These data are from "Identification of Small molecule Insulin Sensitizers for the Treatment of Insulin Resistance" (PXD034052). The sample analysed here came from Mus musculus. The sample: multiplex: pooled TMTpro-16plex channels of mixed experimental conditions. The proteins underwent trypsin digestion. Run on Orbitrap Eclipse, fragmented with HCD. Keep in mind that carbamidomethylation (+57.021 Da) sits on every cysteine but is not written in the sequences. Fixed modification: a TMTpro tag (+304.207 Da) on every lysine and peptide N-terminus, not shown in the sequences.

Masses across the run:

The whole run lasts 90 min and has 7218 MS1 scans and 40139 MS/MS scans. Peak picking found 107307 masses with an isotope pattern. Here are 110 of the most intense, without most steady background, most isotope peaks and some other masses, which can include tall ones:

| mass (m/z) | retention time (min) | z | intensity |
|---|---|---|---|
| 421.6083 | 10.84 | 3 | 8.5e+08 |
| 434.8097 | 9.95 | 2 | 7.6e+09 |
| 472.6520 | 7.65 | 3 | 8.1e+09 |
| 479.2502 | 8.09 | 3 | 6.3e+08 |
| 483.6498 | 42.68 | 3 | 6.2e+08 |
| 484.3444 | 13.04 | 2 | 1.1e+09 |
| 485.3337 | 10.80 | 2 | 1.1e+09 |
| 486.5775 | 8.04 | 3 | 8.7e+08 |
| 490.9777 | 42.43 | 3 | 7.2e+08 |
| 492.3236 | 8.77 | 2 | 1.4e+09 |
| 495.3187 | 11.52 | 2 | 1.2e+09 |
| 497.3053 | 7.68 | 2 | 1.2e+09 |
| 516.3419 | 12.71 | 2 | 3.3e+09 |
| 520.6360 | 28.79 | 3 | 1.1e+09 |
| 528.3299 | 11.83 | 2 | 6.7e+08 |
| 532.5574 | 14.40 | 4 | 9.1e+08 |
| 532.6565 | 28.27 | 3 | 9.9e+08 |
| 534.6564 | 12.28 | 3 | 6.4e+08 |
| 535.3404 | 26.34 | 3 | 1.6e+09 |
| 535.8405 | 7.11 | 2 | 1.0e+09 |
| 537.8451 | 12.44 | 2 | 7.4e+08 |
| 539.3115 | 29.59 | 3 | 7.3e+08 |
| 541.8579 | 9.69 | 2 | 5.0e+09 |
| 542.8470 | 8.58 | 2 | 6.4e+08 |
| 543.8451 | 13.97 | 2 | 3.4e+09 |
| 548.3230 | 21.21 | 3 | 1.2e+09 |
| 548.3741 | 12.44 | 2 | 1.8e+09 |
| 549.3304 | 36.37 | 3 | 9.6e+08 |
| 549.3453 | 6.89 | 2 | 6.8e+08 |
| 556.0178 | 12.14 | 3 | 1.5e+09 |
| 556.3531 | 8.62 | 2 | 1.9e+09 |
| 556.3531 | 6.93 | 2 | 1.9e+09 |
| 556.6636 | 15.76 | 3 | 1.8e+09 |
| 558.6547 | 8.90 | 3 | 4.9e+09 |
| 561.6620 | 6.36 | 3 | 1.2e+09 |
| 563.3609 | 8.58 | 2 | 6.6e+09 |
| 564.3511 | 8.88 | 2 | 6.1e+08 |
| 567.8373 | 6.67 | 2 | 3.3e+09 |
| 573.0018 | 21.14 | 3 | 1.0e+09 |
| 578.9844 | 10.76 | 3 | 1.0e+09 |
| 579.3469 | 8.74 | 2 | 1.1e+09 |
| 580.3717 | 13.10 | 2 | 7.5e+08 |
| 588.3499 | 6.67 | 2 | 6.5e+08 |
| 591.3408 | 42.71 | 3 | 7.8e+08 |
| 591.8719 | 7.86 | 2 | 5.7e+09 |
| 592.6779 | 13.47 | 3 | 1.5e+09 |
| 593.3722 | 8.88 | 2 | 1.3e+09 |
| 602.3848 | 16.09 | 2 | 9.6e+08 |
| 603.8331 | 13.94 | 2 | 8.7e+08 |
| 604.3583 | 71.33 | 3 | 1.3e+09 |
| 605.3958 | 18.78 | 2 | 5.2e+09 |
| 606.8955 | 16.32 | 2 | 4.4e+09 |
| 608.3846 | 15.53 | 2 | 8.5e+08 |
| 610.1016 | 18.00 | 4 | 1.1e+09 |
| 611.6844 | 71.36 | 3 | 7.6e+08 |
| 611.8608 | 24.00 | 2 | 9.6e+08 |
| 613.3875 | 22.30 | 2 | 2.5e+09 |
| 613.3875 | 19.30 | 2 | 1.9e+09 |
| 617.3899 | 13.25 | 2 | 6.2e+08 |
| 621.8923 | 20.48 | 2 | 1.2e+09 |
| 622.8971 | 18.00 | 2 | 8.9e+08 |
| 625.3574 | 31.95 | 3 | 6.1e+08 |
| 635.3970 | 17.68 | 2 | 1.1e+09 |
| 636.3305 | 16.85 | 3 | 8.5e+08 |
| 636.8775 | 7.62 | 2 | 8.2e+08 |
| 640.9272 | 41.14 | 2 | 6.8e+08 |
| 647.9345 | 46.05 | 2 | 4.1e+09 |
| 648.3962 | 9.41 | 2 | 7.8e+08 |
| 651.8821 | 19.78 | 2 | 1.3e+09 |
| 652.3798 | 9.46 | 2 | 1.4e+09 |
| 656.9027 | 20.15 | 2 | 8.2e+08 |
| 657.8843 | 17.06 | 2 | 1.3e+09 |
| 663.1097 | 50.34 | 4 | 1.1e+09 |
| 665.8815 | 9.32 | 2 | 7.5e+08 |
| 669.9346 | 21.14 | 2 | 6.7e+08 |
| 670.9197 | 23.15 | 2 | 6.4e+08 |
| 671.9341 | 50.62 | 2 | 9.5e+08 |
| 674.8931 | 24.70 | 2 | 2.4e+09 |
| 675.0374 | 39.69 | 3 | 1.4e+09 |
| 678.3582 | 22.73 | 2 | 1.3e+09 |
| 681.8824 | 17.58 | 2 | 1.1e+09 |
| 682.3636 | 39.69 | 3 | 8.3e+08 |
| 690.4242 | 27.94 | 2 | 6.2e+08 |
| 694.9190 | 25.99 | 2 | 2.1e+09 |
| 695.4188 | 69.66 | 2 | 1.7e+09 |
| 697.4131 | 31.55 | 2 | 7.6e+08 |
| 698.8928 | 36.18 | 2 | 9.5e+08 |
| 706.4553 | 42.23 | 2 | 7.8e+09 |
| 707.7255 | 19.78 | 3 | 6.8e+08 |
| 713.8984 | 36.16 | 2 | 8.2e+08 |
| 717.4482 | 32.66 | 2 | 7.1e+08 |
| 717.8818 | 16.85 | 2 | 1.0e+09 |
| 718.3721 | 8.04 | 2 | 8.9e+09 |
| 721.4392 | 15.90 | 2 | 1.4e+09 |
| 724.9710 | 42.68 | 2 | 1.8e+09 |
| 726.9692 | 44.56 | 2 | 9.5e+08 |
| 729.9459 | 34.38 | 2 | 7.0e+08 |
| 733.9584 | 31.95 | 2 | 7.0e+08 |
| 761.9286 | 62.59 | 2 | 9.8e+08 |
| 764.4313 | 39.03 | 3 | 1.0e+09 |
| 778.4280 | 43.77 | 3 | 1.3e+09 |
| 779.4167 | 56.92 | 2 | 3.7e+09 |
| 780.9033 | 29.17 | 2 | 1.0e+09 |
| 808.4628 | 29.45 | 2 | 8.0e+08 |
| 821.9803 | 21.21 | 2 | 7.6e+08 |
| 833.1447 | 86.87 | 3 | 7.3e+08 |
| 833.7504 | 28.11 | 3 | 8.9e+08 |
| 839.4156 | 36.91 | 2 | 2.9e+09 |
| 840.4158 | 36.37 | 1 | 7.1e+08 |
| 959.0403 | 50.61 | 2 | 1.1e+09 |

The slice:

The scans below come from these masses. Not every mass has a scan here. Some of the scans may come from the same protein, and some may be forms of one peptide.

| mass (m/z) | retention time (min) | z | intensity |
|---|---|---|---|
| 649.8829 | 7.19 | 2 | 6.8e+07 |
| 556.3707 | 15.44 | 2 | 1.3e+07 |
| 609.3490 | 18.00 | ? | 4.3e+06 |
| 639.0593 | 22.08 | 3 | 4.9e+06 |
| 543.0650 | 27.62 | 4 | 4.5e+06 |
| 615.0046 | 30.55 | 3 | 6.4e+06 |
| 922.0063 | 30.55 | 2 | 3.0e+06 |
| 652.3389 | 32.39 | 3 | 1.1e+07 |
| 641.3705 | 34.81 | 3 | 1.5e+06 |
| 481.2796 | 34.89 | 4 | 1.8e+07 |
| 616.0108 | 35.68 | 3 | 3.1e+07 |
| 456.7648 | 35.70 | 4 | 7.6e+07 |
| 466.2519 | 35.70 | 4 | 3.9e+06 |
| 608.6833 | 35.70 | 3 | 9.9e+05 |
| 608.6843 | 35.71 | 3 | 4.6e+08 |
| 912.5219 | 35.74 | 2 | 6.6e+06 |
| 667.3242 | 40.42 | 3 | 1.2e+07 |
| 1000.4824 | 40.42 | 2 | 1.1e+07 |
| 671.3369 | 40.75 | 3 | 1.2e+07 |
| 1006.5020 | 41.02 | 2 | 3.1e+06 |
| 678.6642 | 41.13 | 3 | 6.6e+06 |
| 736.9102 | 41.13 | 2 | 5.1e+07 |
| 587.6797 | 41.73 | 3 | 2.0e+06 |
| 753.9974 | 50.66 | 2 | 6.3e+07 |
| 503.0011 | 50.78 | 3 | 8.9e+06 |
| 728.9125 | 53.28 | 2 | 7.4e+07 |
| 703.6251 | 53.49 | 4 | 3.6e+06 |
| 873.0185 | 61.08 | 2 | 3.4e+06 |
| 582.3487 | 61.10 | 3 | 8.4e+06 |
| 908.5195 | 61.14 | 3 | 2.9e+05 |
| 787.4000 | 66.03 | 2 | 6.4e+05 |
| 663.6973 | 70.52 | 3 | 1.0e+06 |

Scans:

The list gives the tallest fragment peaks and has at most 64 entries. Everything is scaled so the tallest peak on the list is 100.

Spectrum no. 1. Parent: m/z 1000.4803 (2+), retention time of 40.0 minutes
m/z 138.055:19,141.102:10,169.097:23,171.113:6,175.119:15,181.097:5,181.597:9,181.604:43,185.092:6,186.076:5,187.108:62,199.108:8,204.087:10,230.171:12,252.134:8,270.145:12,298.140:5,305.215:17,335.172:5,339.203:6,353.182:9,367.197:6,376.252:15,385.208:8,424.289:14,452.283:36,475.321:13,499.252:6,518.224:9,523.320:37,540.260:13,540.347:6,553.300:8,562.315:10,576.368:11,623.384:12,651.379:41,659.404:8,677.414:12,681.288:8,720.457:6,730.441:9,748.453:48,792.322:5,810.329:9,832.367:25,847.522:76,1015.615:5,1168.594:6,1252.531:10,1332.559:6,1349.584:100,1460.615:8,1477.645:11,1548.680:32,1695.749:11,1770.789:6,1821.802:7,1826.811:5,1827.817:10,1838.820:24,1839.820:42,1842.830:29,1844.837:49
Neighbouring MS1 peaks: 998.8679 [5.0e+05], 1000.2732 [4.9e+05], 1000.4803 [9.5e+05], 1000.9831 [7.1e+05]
Peak identities:
ion	m/z
y1 +R	175.119
y4 +YAM	540.260
y6 +YE	832.367
y10	1252.531
y11 +P	1349.584
y12 +Q	1477.645
y13 +A	1548.680
b1 +F	452.283
b2 +A	523.320
b3 +Q	651.379
b8	1168.594
y11-NH3	1332.559
y12-NH3	1460.615
a1	424.289
a3	623.384
int PGSFE	518.224
int PGSFEY	681.288
cleaved tag	305.215
Sequences that fit:
1. FAQPGSFEYEYAMR 99%

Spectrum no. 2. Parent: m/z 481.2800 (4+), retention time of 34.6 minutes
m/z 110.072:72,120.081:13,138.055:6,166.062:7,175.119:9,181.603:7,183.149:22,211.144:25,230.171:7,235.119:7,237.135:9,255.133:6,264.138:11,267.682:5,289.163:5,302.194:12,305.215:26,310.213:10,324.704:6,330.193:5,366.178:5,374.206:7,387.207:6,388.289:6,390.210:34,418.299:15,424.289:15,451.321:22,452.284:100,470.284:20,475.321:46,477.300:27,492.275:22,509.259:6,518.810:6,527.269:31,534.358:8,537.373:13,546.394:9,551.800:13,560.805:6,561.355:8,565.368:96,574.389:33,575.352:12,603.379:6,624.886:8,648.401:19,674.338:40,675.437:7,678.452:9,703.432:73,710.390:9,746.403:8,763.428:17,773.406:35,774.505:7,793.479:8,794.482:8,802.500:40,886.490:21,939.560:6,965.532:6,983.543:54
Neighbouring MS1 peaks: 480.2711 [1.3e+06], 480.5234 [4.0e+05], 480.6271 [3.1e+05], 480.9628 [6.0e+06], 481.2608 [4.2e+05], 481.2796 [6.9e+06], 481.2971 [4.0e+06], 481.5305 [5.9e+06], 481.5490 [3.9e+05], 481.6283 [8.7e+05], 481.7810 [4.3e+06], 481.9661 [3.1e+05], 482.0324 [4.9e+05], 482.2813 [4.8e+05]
Peak identities:
ion	m/z
y1 +R	175.119
y2 +N	289.163
y3 +T	390.210
y4 +H	527.269
y4^2	264.138
y5 +F	674.338
y6 +V	773.406
y6^2	387.207
y7 +L	886.490
y8 +P	983.543
y8^2	492.275
y9^2 +H	560.805
y9^3	374.206
b1 +L	418.299
b2 +G	475.321
b3 +V	574.389
b4 +E	703.432
b5 +V	802.500
b6 +H	939.560
b6^2	470.284
b7^2 +P	518.810
b8^2 +L	575.352
b9^2 +V	624.886
y4-H2O	509.259
y4-H2O^2	255.133
y8-H2O	965.532
y9-H2O^2	551.800
a3	546.394
a4	675.437
a5	774.505
int PL-CO	183.149
int PL	211.144
int HP	235.119
int VH	237.135
int PLV	310.213
int EVH	366.178
immonium H	110.072
immonium F	120.081
cleaved tag	305.215
Sequences that fit:
1. LGVEVHPLVFHTNR 99%

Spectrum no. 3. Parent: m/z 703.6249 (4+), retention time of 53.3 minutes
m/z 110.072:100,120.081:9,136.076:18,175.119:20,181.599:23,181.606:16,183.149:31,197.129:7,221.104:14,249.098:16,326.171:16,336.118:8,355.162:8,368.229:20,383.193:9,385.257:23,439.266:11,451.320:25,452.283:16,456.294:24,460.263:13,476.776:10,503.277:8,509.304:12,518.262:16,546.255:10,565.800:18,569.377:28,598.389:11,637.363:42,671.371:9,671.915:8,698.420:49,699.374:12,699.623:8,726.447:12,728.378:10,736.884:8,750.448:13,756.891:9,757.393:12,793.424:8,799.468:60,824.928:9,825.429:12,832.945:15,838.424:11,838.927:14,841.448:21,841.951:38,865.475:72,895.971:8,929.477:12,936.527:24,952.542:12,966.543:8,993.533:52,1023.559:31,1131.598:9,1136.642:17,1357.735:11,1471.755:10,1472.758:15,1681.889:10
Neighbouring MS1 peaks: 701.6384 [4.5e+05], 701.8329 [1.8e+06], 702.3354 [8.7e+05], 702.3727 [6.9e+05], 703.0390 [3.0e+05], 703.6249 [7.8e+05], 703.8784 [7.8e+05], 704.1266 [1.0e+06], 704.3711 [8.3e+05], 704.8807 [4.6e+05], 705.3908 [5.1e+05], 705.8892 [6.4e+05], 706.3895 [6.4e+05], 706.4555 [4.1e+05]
Peak identities:
ion	m/z
y1 +R	175.119
y3 +PL	385.257
y4 +A	456.294
y5 +L	569.377
y6 +E	698.420
y7 +T	799.468
y8 +H	936.527
y9 +S	1023.559
y10 +L	1136.642
y13 +DGY	1471.755
y15 +PI	1681.889
y15^2	841.448
b1 +F	452.283
b2 +G	509.304
b3 +Q	637.363
b4 +L	750.448
b5 +D	865.475
b6 +Q	993.533
b7^2 +H	565.800
b10^2 +PID	728.378
b11^2 +G	756.891
b12^2 +Y	838.424
y3-NH3	368.229
y4-NH3	439.266
y9-H2O^2	503.277
b14-H2O^2	929.477
precursor-NH3^4	699.374
int PID	326.171
int DGY	336.118
int PIDG	383.193
int PIDGY	546.255
immonium H	110.072
immonium F	120.081
immonium Y	136.076
precursor-NH3^4 M+1	699.623
b11^2 M+1	757.393
b12^2 M+1	838.927
y15^2 M+1	841.951
y13 M+1	1472.758
Sequences that fit:
1. FGQLDQHPIDGYLSHTELAPLR 99%

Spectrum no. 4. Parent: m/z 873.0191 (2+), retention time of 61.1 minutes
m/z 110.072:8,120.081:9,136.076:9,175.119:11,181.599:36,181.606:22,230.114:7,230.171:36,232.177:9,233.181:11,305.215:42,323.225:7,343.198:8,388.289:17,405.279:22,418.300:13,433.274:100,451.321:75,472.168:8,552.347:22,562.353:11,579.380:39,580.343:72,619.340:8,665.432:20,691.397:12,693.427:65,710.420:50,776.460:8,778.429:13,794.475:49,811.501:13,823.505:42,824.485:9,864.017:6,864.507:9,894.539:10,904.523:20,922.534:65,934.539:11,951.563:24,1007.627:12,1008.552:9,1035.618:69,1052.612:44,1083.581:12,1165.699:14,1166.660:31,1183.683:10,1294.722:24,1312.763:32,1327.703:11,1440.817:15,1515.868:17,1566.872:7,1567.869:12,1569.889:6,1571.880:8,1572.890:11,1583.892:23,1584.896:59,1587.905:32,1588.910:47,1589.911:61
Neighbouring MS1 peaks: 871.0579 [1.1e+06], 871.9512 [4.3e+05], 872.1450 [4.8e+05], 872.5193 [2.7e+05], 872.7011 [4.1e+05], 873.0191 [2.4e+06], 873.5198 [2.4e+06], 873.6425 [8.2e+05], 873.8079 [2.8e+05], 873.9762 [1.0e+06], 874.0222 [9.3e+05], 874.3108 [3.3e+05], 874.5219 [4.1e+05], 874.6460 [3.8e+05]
Peak identities:
ion	m/z
y1 +K	451.321
y2 +Q	579.380
y3 +M	710.420
y4 +L	823.505
y5 +Q	951.563
y6 +T	1052.612
y7 +L	1165.699
y8 +F	1312.763
b1 +Q	433.274
b2 +F	580.343
b3 +L	693.427
b4 +T	794.475
b5 +Q	922.534
b6 +L	1035.618
b7 +M	1166.660
b8 +Q	1294.722
y2-NH3	562.353
y5-NH3	934.539
b4-H2O	776.460
b5-H2O	904.523
a1	405.279
a2	552.347
a3	665.432
a5	894.539
a6	1007.627
precursor-H2O^2	864.017
precursor-NH3^2	864.507
int TQ	230.114
int LTQ	343.198
immonium F	120.081
cleaved tag	305.215
Sequences that fit:
1. QFLTQLMQK 99%

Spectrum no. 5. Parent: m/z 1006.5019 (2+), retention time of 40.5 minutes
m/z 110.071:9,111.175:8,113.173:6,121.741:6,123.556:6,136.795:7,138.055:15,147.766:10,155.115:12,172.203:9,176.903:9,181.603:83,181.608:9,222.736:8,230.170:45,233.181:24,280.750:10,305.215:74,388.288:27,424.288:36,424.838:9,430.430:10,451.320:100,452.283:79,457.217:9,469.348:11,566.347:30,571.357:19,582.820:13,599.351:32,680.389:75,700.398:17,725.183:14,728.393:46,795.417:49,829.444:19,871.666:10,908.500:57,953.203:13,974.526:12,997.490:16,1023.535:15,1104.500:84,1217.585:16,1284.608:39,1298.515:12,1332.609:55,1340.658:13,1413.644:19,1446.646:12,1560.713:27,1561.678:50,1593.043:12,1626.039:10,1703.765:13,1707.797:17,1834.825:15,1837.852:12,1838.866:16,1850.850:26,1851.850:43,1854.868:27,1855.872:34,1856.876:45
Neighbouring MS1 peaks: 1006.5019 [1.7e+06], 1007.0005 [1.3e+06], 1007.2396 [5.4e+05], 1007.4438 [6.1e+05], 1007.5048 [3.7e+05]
Peak identities:
ion	m/z
y1 +K	451.320
y2 +D	566.347
y3 +N	680.389
y4 +D	795.417
y5 +L	908.500
y6 +D	1023.535
y8 +TC	1284.608
y9 +E	1413.644
y10 +F	1560.713
b1 +F	452.283
b2 +F	599.351
b3 +E	728.393
b4 +T	829.444
b6 +CD	1104.500
b7 +L	1217.585
b8 +D	1332.609
b9 +N	1446.646
b10 +D	1561.678
a1	424.288
a2	571.357
a3	700.398
precursor-H2O^2	997.490
cleaved tag	305.215
Sequences that fit:
1. FFETCDLDNDK 99%

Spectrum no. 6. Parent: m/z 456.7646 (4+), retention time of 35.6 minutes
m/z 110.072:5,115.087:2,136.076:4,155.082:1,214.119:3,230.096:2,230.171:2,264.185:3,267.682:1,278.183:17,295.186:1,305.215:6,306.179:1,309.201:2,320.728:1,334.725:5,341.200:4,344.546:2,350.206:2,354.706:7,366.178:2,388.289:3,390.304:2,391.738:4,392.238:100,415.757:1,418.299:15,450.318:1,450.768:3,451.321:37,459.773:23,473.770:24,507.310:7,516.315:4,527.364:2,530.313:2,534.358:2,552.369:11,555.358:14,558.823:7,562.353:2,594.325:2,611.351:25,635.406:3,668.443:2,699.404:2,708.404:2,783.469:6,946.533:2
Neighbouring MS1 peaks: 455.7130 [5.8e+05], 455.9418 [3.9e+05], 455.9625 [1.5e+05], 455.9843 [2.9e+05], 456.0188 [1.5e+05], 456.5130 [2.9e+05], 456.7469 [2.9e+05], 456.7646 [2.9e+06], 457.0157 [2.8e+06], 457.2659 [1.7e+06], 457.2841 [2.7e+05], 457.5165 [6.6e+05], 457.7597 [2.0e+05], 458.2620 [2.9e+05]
Peak identities:
ion	m/z
y1 +K	451.321
y2 +C	611.351
y2^2	306.179
y3 +P	708.404
y3^2	354.706
b1 +L	418.299
b2 +H	555.358
b2^2	278.183
b3 +L	668.443
b3^2	334.725
b4 +D	783.469
b4^2	392.238
b5 +Y	946.533
b5^2	473.770
b6^2 +I	530.313
b7^2 +G	558.823
y2-NH3	594.325
a1	390.304
a2	527.364
int GP	155.082
int HLD	366.178
immonium H	110.072
immonium Y	136.076
cleaved tag	305.215
Sequences that fit:
1. LHLDYIGPCK 99%

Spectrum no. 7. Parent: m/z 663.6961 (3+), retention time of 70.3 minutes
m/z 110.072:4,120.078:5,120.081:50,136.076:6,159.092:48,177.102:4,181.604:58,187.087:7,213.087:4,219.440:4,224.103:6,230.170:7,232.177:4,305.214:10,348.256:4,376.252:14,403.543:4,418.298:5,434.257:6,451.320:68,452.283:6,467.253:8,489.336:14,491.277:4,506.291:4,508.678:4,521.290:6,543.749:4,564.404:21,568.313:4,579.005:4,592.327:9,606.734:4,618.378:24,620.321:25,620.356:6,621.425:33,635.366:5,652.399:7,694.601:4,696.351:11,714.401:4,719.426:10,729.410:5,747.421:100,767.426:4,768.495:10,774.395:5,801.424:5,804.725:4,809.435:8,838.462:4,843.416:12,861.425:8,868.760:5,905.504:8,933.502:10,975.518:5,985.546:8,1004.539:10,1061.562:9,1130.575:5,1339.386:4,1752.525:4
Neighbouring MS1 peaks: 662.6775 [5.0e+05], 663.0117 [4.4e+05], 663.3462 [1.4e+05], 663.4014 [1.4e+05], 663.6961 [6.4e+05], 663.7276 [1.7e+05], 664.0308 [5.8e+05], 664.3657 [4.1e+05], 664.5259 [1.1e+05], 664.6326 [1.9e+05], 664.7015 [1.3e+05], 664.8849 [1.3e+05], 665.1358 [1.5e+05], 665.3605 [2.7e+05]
Peak identities:
ion	m/z
y1 +K	451.320
y2 +I	564.404
y3 +G	621.425
y4 +F	768.495
y6 +GC	985.546
b1 +A	376.252
b2 +L	489.336
b3 +E	618.378
b4 +E	747.421
b5 +W	933.502
b6 +A	1004.539
b7 +G	1061.562
b4-H2O	729.410
a1	348.256
a4	719.426
a5	905.504
immonium F	120.081
immonium W	159.092
cleaved tag	305.214
Sequences that fit:
1. ALEEWAGCFGIK 99%

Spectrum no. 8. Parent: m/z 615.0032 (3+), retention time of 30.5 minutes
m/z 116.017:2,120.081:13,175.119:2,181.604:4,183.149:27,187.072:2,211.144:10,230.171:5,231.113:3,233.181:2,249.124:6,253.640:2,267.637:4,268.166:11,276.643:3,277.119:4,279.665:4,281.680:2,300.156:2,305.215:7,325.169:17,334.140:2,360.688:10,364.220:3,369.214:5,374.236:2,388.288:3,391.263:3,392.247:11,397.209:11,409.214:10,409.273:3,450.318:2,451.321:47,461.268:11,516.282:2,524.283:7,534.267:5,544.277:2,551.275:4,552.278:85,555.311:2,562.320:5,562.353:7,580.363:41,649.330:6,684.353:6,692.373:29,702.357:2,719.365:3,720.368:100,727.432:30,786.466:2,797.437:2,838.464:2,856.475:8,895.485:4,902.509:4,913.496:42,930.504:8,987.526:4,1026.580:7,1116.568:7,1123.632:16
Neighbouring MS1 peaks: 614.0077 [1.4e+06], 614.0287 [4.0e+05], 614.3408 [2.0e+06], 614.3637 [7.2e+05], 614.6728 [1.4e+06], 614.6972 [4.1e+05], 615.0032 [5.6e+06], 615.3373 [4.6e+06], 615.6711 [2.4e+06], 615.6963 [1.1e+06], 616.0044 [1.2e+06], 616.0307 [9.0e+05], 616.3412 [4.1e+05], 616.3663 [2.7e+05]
Peak identities:
ion	m/z
y1 +K	451.321
y2 +E	580.363
y3 +F	727.432
y3^2	364.220
y4 +E	856.475
y5 +G	913.496
y6 +I	1026.580
y7 +P	1123.632
y7^2	562.320
b1 +S	392.247
b2 +C	552.278
b3 +P	649.330
b4 +A	720.368
b6 +PI	930.504
b7 +G	987.526
b8 +E	1116.568
y2-H2O	562.353
y2-H2O^2	281.680
y4-H2O	838.464
y5-H2O	895.485
b2-H2O	534.267
b4-H2O	702.357
a2	524.283
a4	692.373
a6	902.509
int PI-CO	183.149
int GE	187.072
int PI	211.144
int EF-CO	249.124
int PIG	268.166
int EF	277.119
int IGE	300.156
int GEF	334.140
int PIGE	397.209
int PIGEF	544.277
immonium F	120.081
cleaved tag	305.215
Sequences that fit:
1. SCPAPIGEFEK 99%

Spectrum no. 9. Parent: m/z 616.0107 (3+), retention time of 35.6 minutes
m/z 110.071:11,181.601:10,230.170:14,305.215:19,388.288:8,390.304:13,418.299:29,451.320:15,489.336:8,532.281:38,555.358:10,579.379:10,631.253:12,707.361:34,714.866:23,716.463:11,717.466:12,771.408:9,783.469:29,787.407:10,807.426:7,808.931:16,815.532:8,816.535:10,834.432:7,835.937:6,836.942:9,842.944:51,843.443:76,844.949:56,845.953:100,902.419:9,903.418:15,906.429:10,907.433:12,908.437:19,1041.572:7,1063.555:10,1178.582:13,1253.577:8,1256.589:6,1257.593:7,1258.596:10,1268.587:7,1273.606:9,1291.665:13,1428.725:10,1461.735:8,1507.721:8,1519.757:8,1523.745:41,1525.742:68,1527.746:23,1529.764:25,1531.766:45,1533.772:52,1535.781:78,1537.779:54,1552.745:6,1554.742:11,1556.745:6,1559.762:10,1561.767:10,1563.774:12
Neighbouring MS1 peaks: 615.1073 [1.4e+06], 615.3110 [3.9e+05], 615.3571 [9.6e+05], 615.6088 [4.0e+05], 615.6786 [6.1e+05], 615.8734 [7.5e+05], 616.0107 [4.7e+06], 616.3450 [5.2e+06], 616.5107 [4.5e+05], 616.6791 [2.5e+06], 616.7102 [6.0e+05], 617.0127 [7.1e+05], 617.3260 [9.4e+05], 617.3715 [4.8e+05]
Peak identities: nothing assigned
Sequences that fit: unidentified

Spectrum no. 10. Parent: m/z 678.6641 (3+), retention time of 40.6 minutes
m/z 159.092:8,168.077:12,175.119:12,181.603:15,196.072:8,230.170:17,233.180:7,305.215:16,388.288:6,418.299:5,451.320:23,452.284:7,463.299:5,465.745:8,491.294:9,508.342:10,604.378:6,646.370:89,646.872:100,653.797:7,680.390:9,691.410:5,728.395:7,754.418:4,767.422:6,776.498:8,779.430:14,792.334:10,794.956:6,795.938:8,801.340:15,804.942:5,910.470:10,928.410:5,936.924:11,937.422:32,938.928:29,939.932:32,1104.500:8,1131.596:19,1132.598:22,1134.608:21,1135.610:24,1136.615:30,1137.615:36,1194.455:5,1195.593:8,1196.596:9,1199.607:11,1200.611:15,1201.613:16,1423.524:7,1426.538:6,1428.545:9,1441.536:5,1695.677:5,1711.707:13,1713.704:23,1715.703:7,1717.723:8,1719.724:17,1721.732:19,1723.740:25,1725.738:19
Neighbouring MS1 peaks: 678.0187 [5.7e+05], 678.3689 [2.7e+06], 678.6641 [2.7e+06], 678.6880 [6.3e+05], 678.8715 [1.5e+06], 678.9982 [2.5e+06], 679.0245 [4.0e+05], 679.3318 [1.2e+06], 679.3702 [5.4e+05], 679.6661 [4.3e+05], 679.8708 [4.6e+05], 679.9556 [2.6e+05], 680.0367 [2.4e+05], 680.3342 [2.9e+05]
Peak identities:
ion	m/z
y1 +K	451.320
y3 +ND	680.390
y5^2 +LD(+21.98)	465.745
y8^2 +TCD	653.797
b1 +F	452.284
b3 +FE	728.395
b6 +TCD	1104.500
cleaved tag	305.215
Sequences that fit:
1. FFETCDLDNDK, carrying a sodium ion in place of a proton (+21.982 Da) at an undetermined site 40%

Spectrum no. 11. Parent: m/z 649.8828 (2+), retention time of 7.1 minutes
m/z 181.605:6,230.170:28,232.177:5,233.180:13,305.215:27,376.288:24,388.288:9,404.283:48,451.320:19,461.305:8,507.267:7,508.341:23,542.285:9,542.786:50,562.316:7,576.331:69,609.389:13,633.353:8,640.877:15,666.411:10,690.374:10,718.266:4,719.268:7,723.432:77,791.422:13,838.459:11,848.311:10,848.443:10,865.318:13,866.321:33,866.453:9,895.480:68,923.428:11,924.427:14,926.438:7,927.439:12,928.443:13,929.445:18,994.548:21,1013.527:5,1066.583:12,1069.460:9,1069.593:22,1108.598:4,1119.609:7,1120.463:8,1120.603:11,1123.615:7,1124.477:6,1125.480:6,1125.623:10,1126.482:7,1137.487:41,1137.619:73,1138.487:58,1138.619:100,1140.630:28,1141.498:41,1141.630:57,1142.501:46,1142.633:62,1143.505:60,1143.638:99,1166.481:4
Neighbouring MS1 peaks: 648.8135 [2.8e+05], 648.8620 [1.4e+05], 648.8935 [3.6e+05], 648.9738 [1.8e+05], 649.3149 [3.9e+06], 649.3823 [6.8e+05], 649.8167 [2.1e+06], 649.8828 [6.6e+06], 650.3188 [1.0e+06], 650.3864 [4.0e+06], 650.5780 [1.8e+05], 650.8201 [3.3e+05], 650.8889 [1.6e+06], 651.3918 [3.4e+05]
Peak identities:
ion	m/z
y1 +K	451.320
y2 +G	508.341
y3 +T	609.389
y4 +G	666.411
y5 +G	723.432
y6 +D	838.459
y7 +G	895.480
b1 +V	404.283
b2 +G	461.305
b3 +D	576.331
b4 +G	633.353
b5 +G	690.374
b6 +T	791.422
b7 +G	848.443
a1	376.288
precursor-H2O^2	640.877
cleaved tag	305.215
Sequences that fit:
1. VGDGGTGK 99%

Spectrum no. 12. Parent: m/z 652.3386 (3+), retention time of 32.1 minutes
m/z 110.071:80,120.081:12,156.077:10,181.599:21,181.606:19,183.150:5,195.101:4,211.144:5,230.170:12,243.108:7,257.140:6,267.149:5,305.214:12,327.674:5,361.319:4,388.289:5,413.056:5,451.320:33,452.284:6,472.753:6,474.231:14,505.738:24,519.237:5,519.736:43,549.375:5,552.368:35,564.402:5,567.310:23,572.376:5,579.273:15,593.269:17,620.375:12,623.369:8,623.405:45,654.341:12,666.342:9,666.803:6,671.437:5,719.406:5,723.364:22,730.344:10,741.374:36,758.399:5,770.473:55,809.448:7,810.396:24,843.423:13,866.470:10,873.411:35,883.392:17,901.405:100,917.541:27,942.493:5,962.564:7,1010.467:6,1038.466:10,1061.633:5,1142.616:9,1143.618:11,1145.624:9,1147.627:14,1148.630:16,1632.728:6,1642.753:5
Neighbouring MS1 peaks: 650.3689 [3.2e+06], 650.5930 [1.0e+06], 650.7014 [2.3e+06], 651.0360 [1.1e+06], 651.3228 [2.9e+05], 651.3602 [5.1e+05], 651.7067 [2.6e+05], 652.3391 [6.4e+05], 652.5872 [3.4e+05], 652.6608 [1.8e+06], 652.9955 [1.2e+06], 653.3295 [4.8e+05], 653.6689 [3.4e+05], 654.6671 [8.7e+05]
Peak identities:
ion	m/z
y1 +K	451.320
y2 +T	552.368
y3 +A	623.405
y4 +F	770.473
y5 +F	917.541
b1 +F	452.284
b2 +D	567.310
b3 +S	654.341
b4 +S	741.374
b5 +C	901.405
b6 +H	1038.466
b6^2	519.736
b7^2 +F	593.269
b8^2 +F	666.803
b4-H2O	723.364
b5-H2O	883.392
a5	873.411
a6	1010.467
immonium H	110.071
immonium F	120.081
cleaved tag	305.214
Sequences that fit:
1. FDSSCHFFATK 99%

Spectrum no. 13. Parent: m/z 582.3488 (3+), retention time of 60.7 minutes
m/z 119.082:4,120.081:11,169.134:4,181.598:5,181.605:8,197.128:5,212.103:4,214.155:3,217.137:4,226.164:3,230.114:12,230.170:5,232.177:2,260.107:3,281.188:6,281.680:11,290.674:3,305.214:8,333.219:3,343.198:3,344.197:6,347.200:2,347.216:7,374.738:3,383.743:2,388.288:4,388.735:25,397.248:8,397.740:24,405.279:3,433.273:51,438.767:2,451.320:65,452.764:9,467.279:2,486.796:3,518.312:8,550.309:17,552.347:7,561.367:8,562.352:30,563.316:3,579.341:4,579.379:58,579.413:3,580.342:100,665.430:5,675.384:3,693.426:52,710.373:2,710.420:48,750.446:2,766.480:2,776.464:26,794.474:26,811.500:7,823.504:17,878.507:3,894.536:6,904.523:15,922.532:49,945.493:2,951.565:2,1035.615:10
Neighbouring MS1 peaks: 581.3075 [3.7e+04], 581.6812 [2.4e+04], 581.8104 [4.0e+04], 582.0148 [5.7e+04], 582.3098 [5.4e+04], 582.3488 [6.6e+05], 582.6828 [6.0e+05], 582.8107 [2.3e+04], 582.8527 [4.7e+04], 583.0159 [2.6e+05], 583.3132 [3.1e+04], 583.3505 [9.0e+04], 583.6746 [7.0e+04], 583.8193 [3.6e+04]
The same neutral mass as scan 4, in a different charge state and at about the same time. Shared peaks include scan 4's b4, b5, b6, y1, y2, y3, y4 and y5.
Peak identities:
ion	m/z
y1 +K	451.320
y1^2	226.164
y2 +Q	579.379
y3 +M	710.420
y4 +L	823.504
y5 +Q	951.565
b1 +Q	433.273
b2 +F	580.342
b3 +L	693.426
b4 +T	794.474
b5 +Q	922.532
b6 +L	1035.615
y2-H2O	561.367
y2-NH3	562.352
y2-NH3^2	281.680
y3-NH3^2	347.200
b2-NH3	563.316
b4-H2O	776.464
b5-H2O	904.523
a1	405.279
a2	552.347
a3	665.430
a4	766.480
a5	894.536
int TQ-H2O	212.103
int TQ	230.114
int MQ	260.107
int LTQ	343.198
immonium F	120.081
cleaved tag	305.214
Sequences that fit:
1. QFLTQLMQK 99%

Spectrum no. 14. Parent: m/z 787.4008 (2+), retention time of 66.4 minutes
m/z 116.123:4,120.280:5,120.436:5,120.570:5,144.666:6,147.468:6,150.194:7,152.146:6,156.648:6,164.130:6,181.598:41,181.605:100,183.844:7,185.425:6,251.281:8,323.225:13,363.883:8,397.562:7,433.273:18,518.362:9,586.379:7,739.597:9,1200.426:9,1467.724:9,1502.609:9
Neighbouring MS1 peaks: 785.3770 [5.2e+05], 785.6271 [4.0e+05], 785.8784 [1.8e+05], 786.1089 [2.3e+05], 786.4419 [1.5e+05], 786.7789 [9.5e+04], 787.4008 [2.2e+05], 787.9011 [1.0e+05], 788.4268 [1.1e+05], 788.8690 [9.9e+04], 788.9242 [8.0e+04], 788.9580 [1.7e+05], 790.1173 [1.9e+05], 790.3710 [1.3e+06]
Peak identities: nothing assigned
Sequences that fit: no confident match

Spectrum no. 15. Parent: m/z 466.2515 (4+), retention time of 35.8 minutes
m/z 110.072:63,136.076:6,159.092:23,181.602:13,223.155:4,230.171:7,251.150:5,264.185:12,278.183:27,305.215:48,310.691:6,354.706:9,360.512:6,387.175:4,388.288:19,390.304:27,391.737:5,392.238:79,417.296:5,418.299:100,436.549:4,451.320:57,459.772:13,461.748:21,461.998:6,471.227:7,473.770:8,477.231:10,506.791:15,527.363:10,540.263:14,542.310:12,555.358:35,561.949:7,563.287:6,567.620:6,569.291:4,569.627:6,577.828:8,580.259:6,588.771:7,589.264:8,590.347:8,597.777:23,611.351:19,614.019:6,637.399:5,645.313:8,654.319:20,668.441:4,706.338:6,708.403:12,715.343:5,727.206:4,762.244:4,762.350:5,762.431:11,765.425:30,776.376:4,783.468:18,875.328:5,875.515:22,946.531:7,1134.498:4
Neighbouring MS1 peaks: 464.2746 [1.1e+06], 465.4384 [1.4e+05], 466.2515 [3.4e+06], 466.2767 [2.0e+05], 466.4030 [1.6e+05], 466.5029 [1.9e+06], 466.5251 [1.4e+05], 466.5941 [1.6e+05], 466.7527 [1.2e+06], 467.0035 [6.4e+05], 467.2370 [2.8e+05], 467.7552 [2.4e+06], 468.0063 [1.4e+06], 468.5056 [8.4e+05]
Peak identities: nothing assigned
Sequences that fit: no confident match

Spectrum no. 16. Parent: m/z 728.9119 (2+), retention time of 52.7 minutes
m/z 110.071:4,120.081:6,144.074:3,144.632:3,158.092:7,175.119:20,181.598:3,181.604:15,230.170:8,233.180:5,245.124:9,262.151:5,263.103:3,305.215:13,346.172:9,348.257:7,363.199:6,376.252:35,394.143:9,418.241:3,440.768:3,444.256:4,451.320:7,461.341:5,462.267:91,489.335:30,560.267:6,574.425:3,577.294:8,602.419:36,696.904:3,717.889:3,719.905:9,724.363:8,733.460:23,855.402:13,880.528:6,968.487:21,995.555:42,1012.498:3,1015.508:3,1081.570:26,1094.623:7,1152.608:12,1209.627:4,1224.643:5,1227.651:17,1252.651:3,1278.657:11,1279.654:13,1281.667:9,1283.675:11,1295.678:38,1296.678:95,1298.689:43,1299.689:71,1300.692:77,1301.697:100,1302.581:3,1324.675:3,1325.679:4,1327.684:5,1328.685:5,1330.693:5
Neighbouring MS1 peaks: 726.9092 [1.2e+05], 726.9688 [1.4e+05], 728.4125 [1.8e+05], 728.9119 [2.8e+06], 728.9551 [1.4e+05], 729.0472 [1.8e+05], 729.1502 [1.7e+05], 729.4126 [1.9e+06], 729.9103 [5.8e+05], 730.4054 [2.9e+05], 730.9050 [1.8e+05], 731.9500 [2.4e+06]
Peak identities:
ion	m/z
y1 +R	175.119
y2 +S	262.151
y3 +T	363.199
y4 +V	462.267
y5 +D	577.294
y6 +F	724.363
y7 +M	855.402
y8 +I	968.487
y9 +I	1081.570
b1 +A	376.252
b2 +I	489.335
b3 +I	602.419
b4 +M	733.460
b5 +F	880.528
b6 +D	995.555
b7 +V	1094.623
y1-NH3	158.092
y2-NH3	245.124
y3-NH3	346.172
y4-H2O	444.256
y5-NH3	560.267
a1	348.257
a2	461.341
a3	574.425
precursor-H2O^2	719.905
int FD	263.103
int MFD	394.143
immonium F	120.081
cleaved tag	305.215
Sequences that fit:
1. AIIMFDVTSR 99%

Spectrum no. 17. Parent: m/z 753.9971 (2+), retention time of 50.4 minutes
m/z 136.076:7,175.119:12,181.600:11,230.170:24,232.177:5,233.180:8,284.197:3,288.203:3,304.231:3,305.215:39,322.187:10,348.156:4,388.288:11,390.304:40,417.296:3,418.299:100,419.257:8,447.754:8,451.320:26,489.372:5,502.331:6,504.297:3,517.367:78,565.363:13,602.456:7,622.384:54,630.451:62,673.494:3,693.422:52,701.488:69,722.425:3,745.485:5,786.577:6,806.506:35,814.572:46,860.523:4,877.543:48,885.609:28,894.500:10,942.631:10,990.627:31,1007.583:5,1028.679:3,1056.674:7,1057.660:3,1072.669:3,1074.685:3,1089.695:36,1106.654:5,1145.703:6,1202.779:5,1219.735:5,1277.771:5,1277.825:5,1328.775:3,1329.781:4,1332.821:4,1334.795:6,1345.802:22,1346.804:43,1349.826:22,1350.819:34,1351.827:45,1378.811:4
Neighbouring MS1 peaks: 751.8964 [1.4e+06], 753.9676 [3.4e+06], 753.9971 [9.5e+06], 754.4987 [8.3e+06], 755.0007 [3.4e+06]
Peak identities:
ion	m/z
y1 +K	451.320
y2 +N	565.363
y3 +G	622.384
y4 +A	693.422
y5 +L	806.506
y6 +A	877.543
y7 +I	990.627
y8 +V	1089.695
b1 +I	418.299
b2 +V	517.367
b3 +I	630.451
b4 +A	701.488
b5 +L	814.572
b6 +A	885.609
b7 +G	942.631
b8 +N	1056.674
y6-NH3	860.523
y8-NH3	1072.669
a1	390.304
a2	489.372
a3	602.456
a4	673.494
a5	786.577
a8	1028.679
precursor-NH3^2	745.485
int VIA	284.197
cleaved tag	305.215
Sequences that fit:
1. IVIALAGNK 99%

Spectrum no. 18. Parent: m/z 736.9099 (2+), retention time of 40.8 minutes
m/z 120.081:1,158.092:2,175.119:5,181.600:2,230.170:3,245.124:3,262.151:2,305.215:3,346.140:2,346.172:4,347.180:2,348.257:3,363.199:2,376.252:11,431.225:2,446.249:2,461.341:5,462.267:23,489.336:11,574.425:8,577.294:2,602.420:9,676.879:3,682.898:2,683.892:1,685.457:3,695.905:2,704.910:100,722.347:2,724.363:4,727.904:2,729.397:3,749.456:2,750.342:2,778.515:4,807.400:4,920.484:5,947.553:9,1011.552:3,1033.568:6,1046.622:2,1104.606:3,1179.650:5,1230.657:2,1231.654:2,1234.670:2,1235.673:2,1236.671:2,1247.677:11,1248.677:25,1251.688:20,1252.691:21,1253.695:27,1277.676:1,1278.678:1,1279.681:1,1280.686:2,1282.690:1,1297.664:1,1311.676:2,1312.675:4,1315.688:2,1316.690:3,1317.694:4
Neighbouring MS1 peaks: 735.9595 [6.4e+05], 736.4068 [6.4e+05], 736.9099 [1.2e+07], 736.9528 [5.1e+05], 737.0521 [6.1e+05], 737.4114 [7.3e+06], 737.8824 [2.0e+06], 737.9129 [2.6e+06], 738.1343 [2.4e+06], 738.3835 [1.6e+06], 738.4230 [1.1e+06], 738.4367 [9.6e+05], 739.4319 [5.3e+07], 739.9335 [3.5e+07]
Relative to scan 16, the neutral mass is about 16.00 Da heavier. Recurring here: scan 16's b2, b3, y1, y2, y3, y4, y5 and y6. Shifted by that mass: scan 16's b4 to 749.456, b6 to 1011.552.
Peak identities:
ion	m/z
y1 +R	175.119
y2 +S	262.151
y3 +T	363.199
y4 +V	462.267
y5 +D	577.294
y6 +F	724.363
b1 +A	376.252
b2 +I	489.336
b3 +I	602.420
b4 +M(+15.99)	749.456
b6 +FD	1011.552
y1-NH3	158.092
y2-NH3	245.124
y3-NH3	346.172
y7-CH4SO	807.400
y8-CH4SO	920.484
y9-CH4SO	1033.568
b4-CH4SO	685.457
b6-CH4SO	947.553
b7-CH4SO	1046.622
b9-H2O	1280.686
a1	348.257
a2	461.341
a3	574.425
precursor-CH4SO^2	704.910
precursor-H2O^2	727.904
immonium F	120.081
cleaved tag	305.215
Sequences that fit:
1. AIIM(+15.99)FDVTSR 99%

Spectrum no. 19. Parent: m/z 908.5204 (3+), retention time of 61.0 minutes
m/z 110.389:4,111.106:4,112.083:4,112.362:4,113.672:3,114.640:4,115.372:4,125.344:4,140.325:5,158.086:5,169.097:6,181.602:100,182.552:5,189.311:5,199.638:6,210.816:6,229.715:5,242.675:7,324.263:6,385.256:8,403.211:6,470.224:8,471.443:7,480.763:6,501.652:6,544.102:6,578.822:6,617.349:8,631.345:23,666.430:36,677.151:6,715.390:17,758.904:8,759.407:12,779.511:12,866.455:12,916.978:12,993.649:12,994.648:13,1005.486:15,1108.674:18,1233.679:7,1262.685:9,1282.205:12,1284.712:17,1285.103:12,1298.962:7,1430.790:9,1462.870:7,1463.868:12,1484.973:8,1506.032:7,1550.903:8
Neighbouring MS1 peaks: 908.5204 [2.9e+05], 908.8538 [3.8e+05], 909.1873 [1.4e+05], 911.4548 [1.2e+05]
Peak identities:
ion	m/z
y3 +PLR	385.256
y6 +PAL	666.430
y7 +L	779.511
y9 +TL	993.649
y10 +D	1108.674
y14	1462.870
b10^2	631.345
b12^2 +PA	715.390
b13^2 +S	758.904
b9-H2O^2	578.822
int PASVD	470.224
b13^2 M+1	759.407
y9 M+1	994.648
y14 M+1	1463.868
Sequences that fit:
1. ARPAAQSSTSPASVDTLLPALPLR 90%

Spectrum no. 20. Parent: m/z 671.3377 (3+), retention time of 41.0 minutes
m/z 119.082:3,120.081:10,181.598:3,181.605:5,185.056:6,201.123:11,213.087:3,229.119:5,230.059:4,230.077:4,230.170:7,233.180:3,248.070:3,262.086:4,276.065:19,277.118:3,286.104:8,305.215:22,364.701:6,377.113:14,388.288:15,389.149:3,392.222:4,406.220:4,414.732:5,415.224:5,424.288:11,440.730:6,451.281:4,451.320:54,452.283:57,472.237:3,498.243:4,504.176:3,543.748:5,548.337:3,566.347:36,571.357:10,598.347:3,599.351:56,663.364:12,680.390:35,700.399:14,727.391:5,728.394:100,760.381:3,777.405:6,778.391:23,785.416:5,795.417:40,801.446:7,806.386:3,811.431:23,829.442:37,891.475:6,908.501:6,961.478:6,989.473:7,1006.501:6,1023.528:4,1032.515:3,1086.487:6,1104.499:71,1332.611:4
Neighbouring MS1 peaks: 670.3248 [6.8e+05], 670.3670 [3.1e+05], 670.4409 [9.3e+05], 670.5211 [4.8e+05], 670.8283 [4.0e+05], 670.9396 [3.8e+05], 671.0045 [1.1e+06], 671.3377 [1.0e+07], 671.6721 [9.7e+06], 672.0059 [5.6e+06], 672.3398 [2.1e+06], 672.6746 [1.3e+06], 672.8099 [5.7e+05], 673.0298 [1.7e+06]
Same neutral mass as scan 5, at another charge. Recurring here: that scan's b6, b8, y1, y2, y3, y4, y5 and y6.
Peak identities:
ion	m/z
y1 +K	451.320
y2 +D	566.347
y3 +N	680.390
y4 +D	795.417
y5 +L	908.501
y6 +D	1023.528
b1 +F	452.283
b2 +F	599.351
b3 +E	728.394
b4 +T	829.442
b5 +C	989.473
b6 +D	1104.499
b8 +LD	1332.611
y2-H2O	548.337
y3-NH3	663.364
y4-H2O	777.405
y4-NH3	778.391
y5-NH3	891.475
y6-NH3	1006.501
b4-H2O	811.431
b6-H2O	1086.487
a1	424.288
a2	571.357
a3	700.399
a4	801.446
a5	961.478
int DL-CO	201.123
int DL	229.119
int DN	230.077
int CD-CO	248.070
int TC	262.086
int CD	276.065
int FE	277.118
int TCD	377.113
int CDL	389.149
int CDLD	504.176
immonium F	120.081
cleaved tag	305.215
Sequences that fit:
1. FFETCDLDNDK 99%

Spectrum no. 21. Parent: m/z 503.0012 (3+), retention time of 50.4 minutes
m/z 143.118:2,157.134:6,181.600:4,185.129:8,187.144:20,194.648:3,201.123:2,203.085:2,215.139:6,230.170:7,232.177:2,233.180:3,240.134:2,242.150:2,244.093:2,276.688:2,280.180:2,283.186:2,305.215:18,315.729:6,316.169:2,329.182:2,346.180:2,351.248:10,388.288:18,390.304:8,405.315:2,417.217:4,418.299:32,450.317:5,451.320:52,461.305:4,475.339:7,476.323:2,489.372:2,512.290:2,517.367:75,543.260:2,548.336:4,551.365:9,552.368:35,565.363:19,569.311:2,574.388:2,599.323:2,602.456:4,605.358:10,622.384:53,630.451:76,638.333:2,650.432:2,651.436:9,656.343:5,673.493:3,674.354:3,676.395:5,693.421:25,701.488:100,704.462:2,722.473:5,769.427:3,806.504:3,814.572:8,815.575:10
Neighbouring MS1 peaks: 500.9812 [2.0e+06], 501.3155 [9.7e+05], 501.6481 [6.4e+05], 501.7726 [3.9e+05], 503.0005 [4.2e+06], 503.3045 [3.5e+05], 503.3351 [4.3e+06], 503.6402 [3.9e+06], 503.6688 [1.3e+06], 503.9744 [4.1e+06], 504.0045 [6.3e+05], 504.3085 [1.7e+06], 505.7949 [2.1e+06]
The same neutral mass as scan 17, at another charge and at about the same time. The peaks in common include that scan's b3, b4, b5, y1, y2, y3, y4 and y5.
Peak identities:
ion	m/z
y1 +K	451.320
y2 +N	565.363
y2^2	283.186
y3 +G	622.384
y4 +A	693.421
y5 +L	806.504
b1 +I	418.299
b2 +V	517.367
b3 +I	630.451
b4 +A	701.488
b5 +L	814.572
y2-NH3	548.336
y3-NH3	605.358
y4-NH3	676.395
a1	390.304
a2	489.372
a3	602.456
a4	673.493
int IA-CO	157.134
int IA	185.129
int LAG	242.150
cleaved tag	305.215
Sequences that fit:
1. IVIALAGNK 99%

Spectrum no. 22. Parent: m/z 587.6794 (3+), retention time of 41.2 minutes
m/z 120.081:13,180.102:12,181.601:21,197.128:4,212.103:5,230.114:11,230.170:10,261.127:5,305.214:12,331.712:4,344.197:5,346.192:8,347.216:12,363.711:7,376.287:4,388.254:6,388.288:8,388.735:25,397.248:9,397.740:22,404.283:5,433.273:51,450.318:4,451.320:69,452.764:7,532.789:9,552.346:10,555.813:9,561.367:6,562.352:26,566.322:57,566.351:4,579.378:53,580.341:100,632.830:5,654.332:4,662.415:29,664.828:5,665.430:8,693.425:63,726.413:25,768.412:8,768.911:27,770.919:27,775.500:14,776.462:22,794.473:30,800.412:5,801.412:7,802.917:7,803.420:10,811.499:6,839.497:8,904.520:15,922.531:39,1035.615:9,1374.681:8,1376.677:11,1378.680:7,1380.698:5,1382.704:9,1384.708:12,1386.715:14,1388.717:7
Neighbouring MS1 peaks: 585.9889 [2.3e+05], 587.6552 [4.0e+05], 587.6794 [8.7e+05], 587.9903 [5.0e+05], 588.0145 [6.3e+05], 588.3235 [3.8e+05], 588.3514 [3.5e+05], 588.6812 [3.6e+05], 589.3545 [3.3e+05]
Compared with scan 13, this peptide measures about 15.99 Da heavier. Recurring here: that scan's b1, b2, b3, b4, b5, b6, y1 and y2. Shifted by that mass: that scan's y3 to 726.413, y4 to 839.497.
Peak identities:
ion	m/z
y1 +K	451.320
y2 +Q	579.378
y3 +M(+15.99)	726.413
y3^2	363.711
y4 +L	839.497
b1 +Q	433.273
b2 +F	580.341
b3 +L	693.425
b4 +T	794.473
b5 +Q	922.531
b6 +L	1035.615
y2-H2O	561.367
y2-NH3	562.352
y3-CH4SO	662.415
y3-CH4SO^2	331.712
y4-CH4SO	775.500
b4-H2O	776.462
b5-H2O	904.520
a2	552.346
a3	665.430
int TQ-H2O	212.103
int TQ	230.114
int LM(+15.99)	261.127
immonium F	120.081
cleaved tag	305.214
Sequences that fit:
1. QFLTQLM(+15.99)QK 99%

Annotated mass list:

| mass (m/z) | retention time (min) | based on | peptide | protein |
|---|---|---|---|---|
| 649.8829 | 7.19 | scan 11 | VGDGGTGK | Ran (or a close relative) |
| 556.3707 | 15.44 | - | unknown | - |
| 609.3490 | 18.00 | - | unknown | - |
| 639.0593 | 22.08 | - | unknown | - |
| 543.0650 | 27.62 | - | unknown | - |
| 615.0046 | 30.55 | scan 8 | SCPAPIGEFEK | Sparc |
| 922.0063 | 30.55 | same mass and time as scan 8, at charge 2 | SCPAPIGEFEK | Sparc |
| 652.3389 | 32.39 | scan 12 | FDSSCHFFATK | Sparc |
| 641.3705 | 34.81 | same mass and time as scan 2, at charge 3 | LGVEVHPLVFHTNR | Ran |
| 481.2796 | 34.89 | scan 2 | LGVEVHPLVFHTNR | Ran |
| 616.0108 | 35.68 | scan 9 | unknown | - |
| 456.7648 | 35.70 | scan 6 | LHLDYIGPCK | Sparc |
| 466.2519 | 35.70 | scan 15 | unknown | - |
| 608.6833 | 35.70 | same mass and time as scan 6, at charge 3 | LHLDYIGPCK | Sparc |
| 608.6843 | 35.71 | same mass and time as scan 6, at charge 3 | LHLDYIGPCK | Sparc |
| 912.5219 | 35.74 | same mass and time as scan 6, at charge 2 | LHLDYIGPCK | Sparc |
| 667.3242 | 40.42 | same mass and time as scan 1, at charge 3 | FAQPGSFEYEYAMR | Nono |
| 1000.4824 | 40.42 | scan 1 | FAQPGSFEYEYAMR | Nono |
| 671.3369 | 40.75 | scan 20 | FFETCDLDNDK | Sparc |
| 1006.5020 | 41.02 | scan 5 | FFETCDLDNDK | Sparc |
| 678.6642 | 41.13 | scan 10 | FFETCDLDNDK plus a sodium ion in place of a proton (+21.982 Da), site not determined (only a guess) | Sparc, if the peptide is right |
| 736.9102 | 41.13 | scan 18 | AIIM(+15.99)FDVTSR | Ran (or a close relative) |
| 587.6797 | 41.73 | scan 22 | QFLTQLM(+15.99)QK | Sf3a1 |
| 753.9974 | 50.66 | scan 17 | IVIALAGNK | Rab5b (or a close relative) |
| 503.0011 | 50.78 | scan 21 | IVIALAGNK | Rab5b (or a close relative) |
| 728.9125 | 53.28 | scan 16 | AIIMFDVTSR | Ran (or a close relative) |
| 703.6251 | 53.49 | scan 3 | FGQLDQHPIDGYLSHTELAPLR | Sparc |
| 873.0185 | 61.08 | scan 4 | QFLTQLMQK | Sf3a1 |
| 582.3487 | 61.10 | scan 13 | QFLTQLMQK | Sf3a1 |
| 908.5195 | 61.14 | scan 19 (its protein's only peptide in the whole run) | ARPAAQSSTSPASVDTLLPALPLR | Cep170b (rests on one peptide) |
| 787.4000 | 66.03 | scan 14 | unknown | - |
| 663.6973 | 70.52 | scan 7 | ALEEWAGCFGIK | Sparc |

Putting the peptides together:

- Scans 2, 11, 16 and 18: 3 peptides of GTP-binding nuclear protein Ran (Ran, P62827). These scans cover residues 16-23, 43-56 and 86-95 of its 216 residues. 2 of the peptides could also come from a close relative.
- Scans 3, 5, 6, 7, 8, 12 and 20: 6 peptides of SPARC (Sparc, P07214). These scans cover residues 99-109, 118-128, 140-149, 234-255, 268-278 and 281-292 of its 302 residues. Scan 10 may belong here too.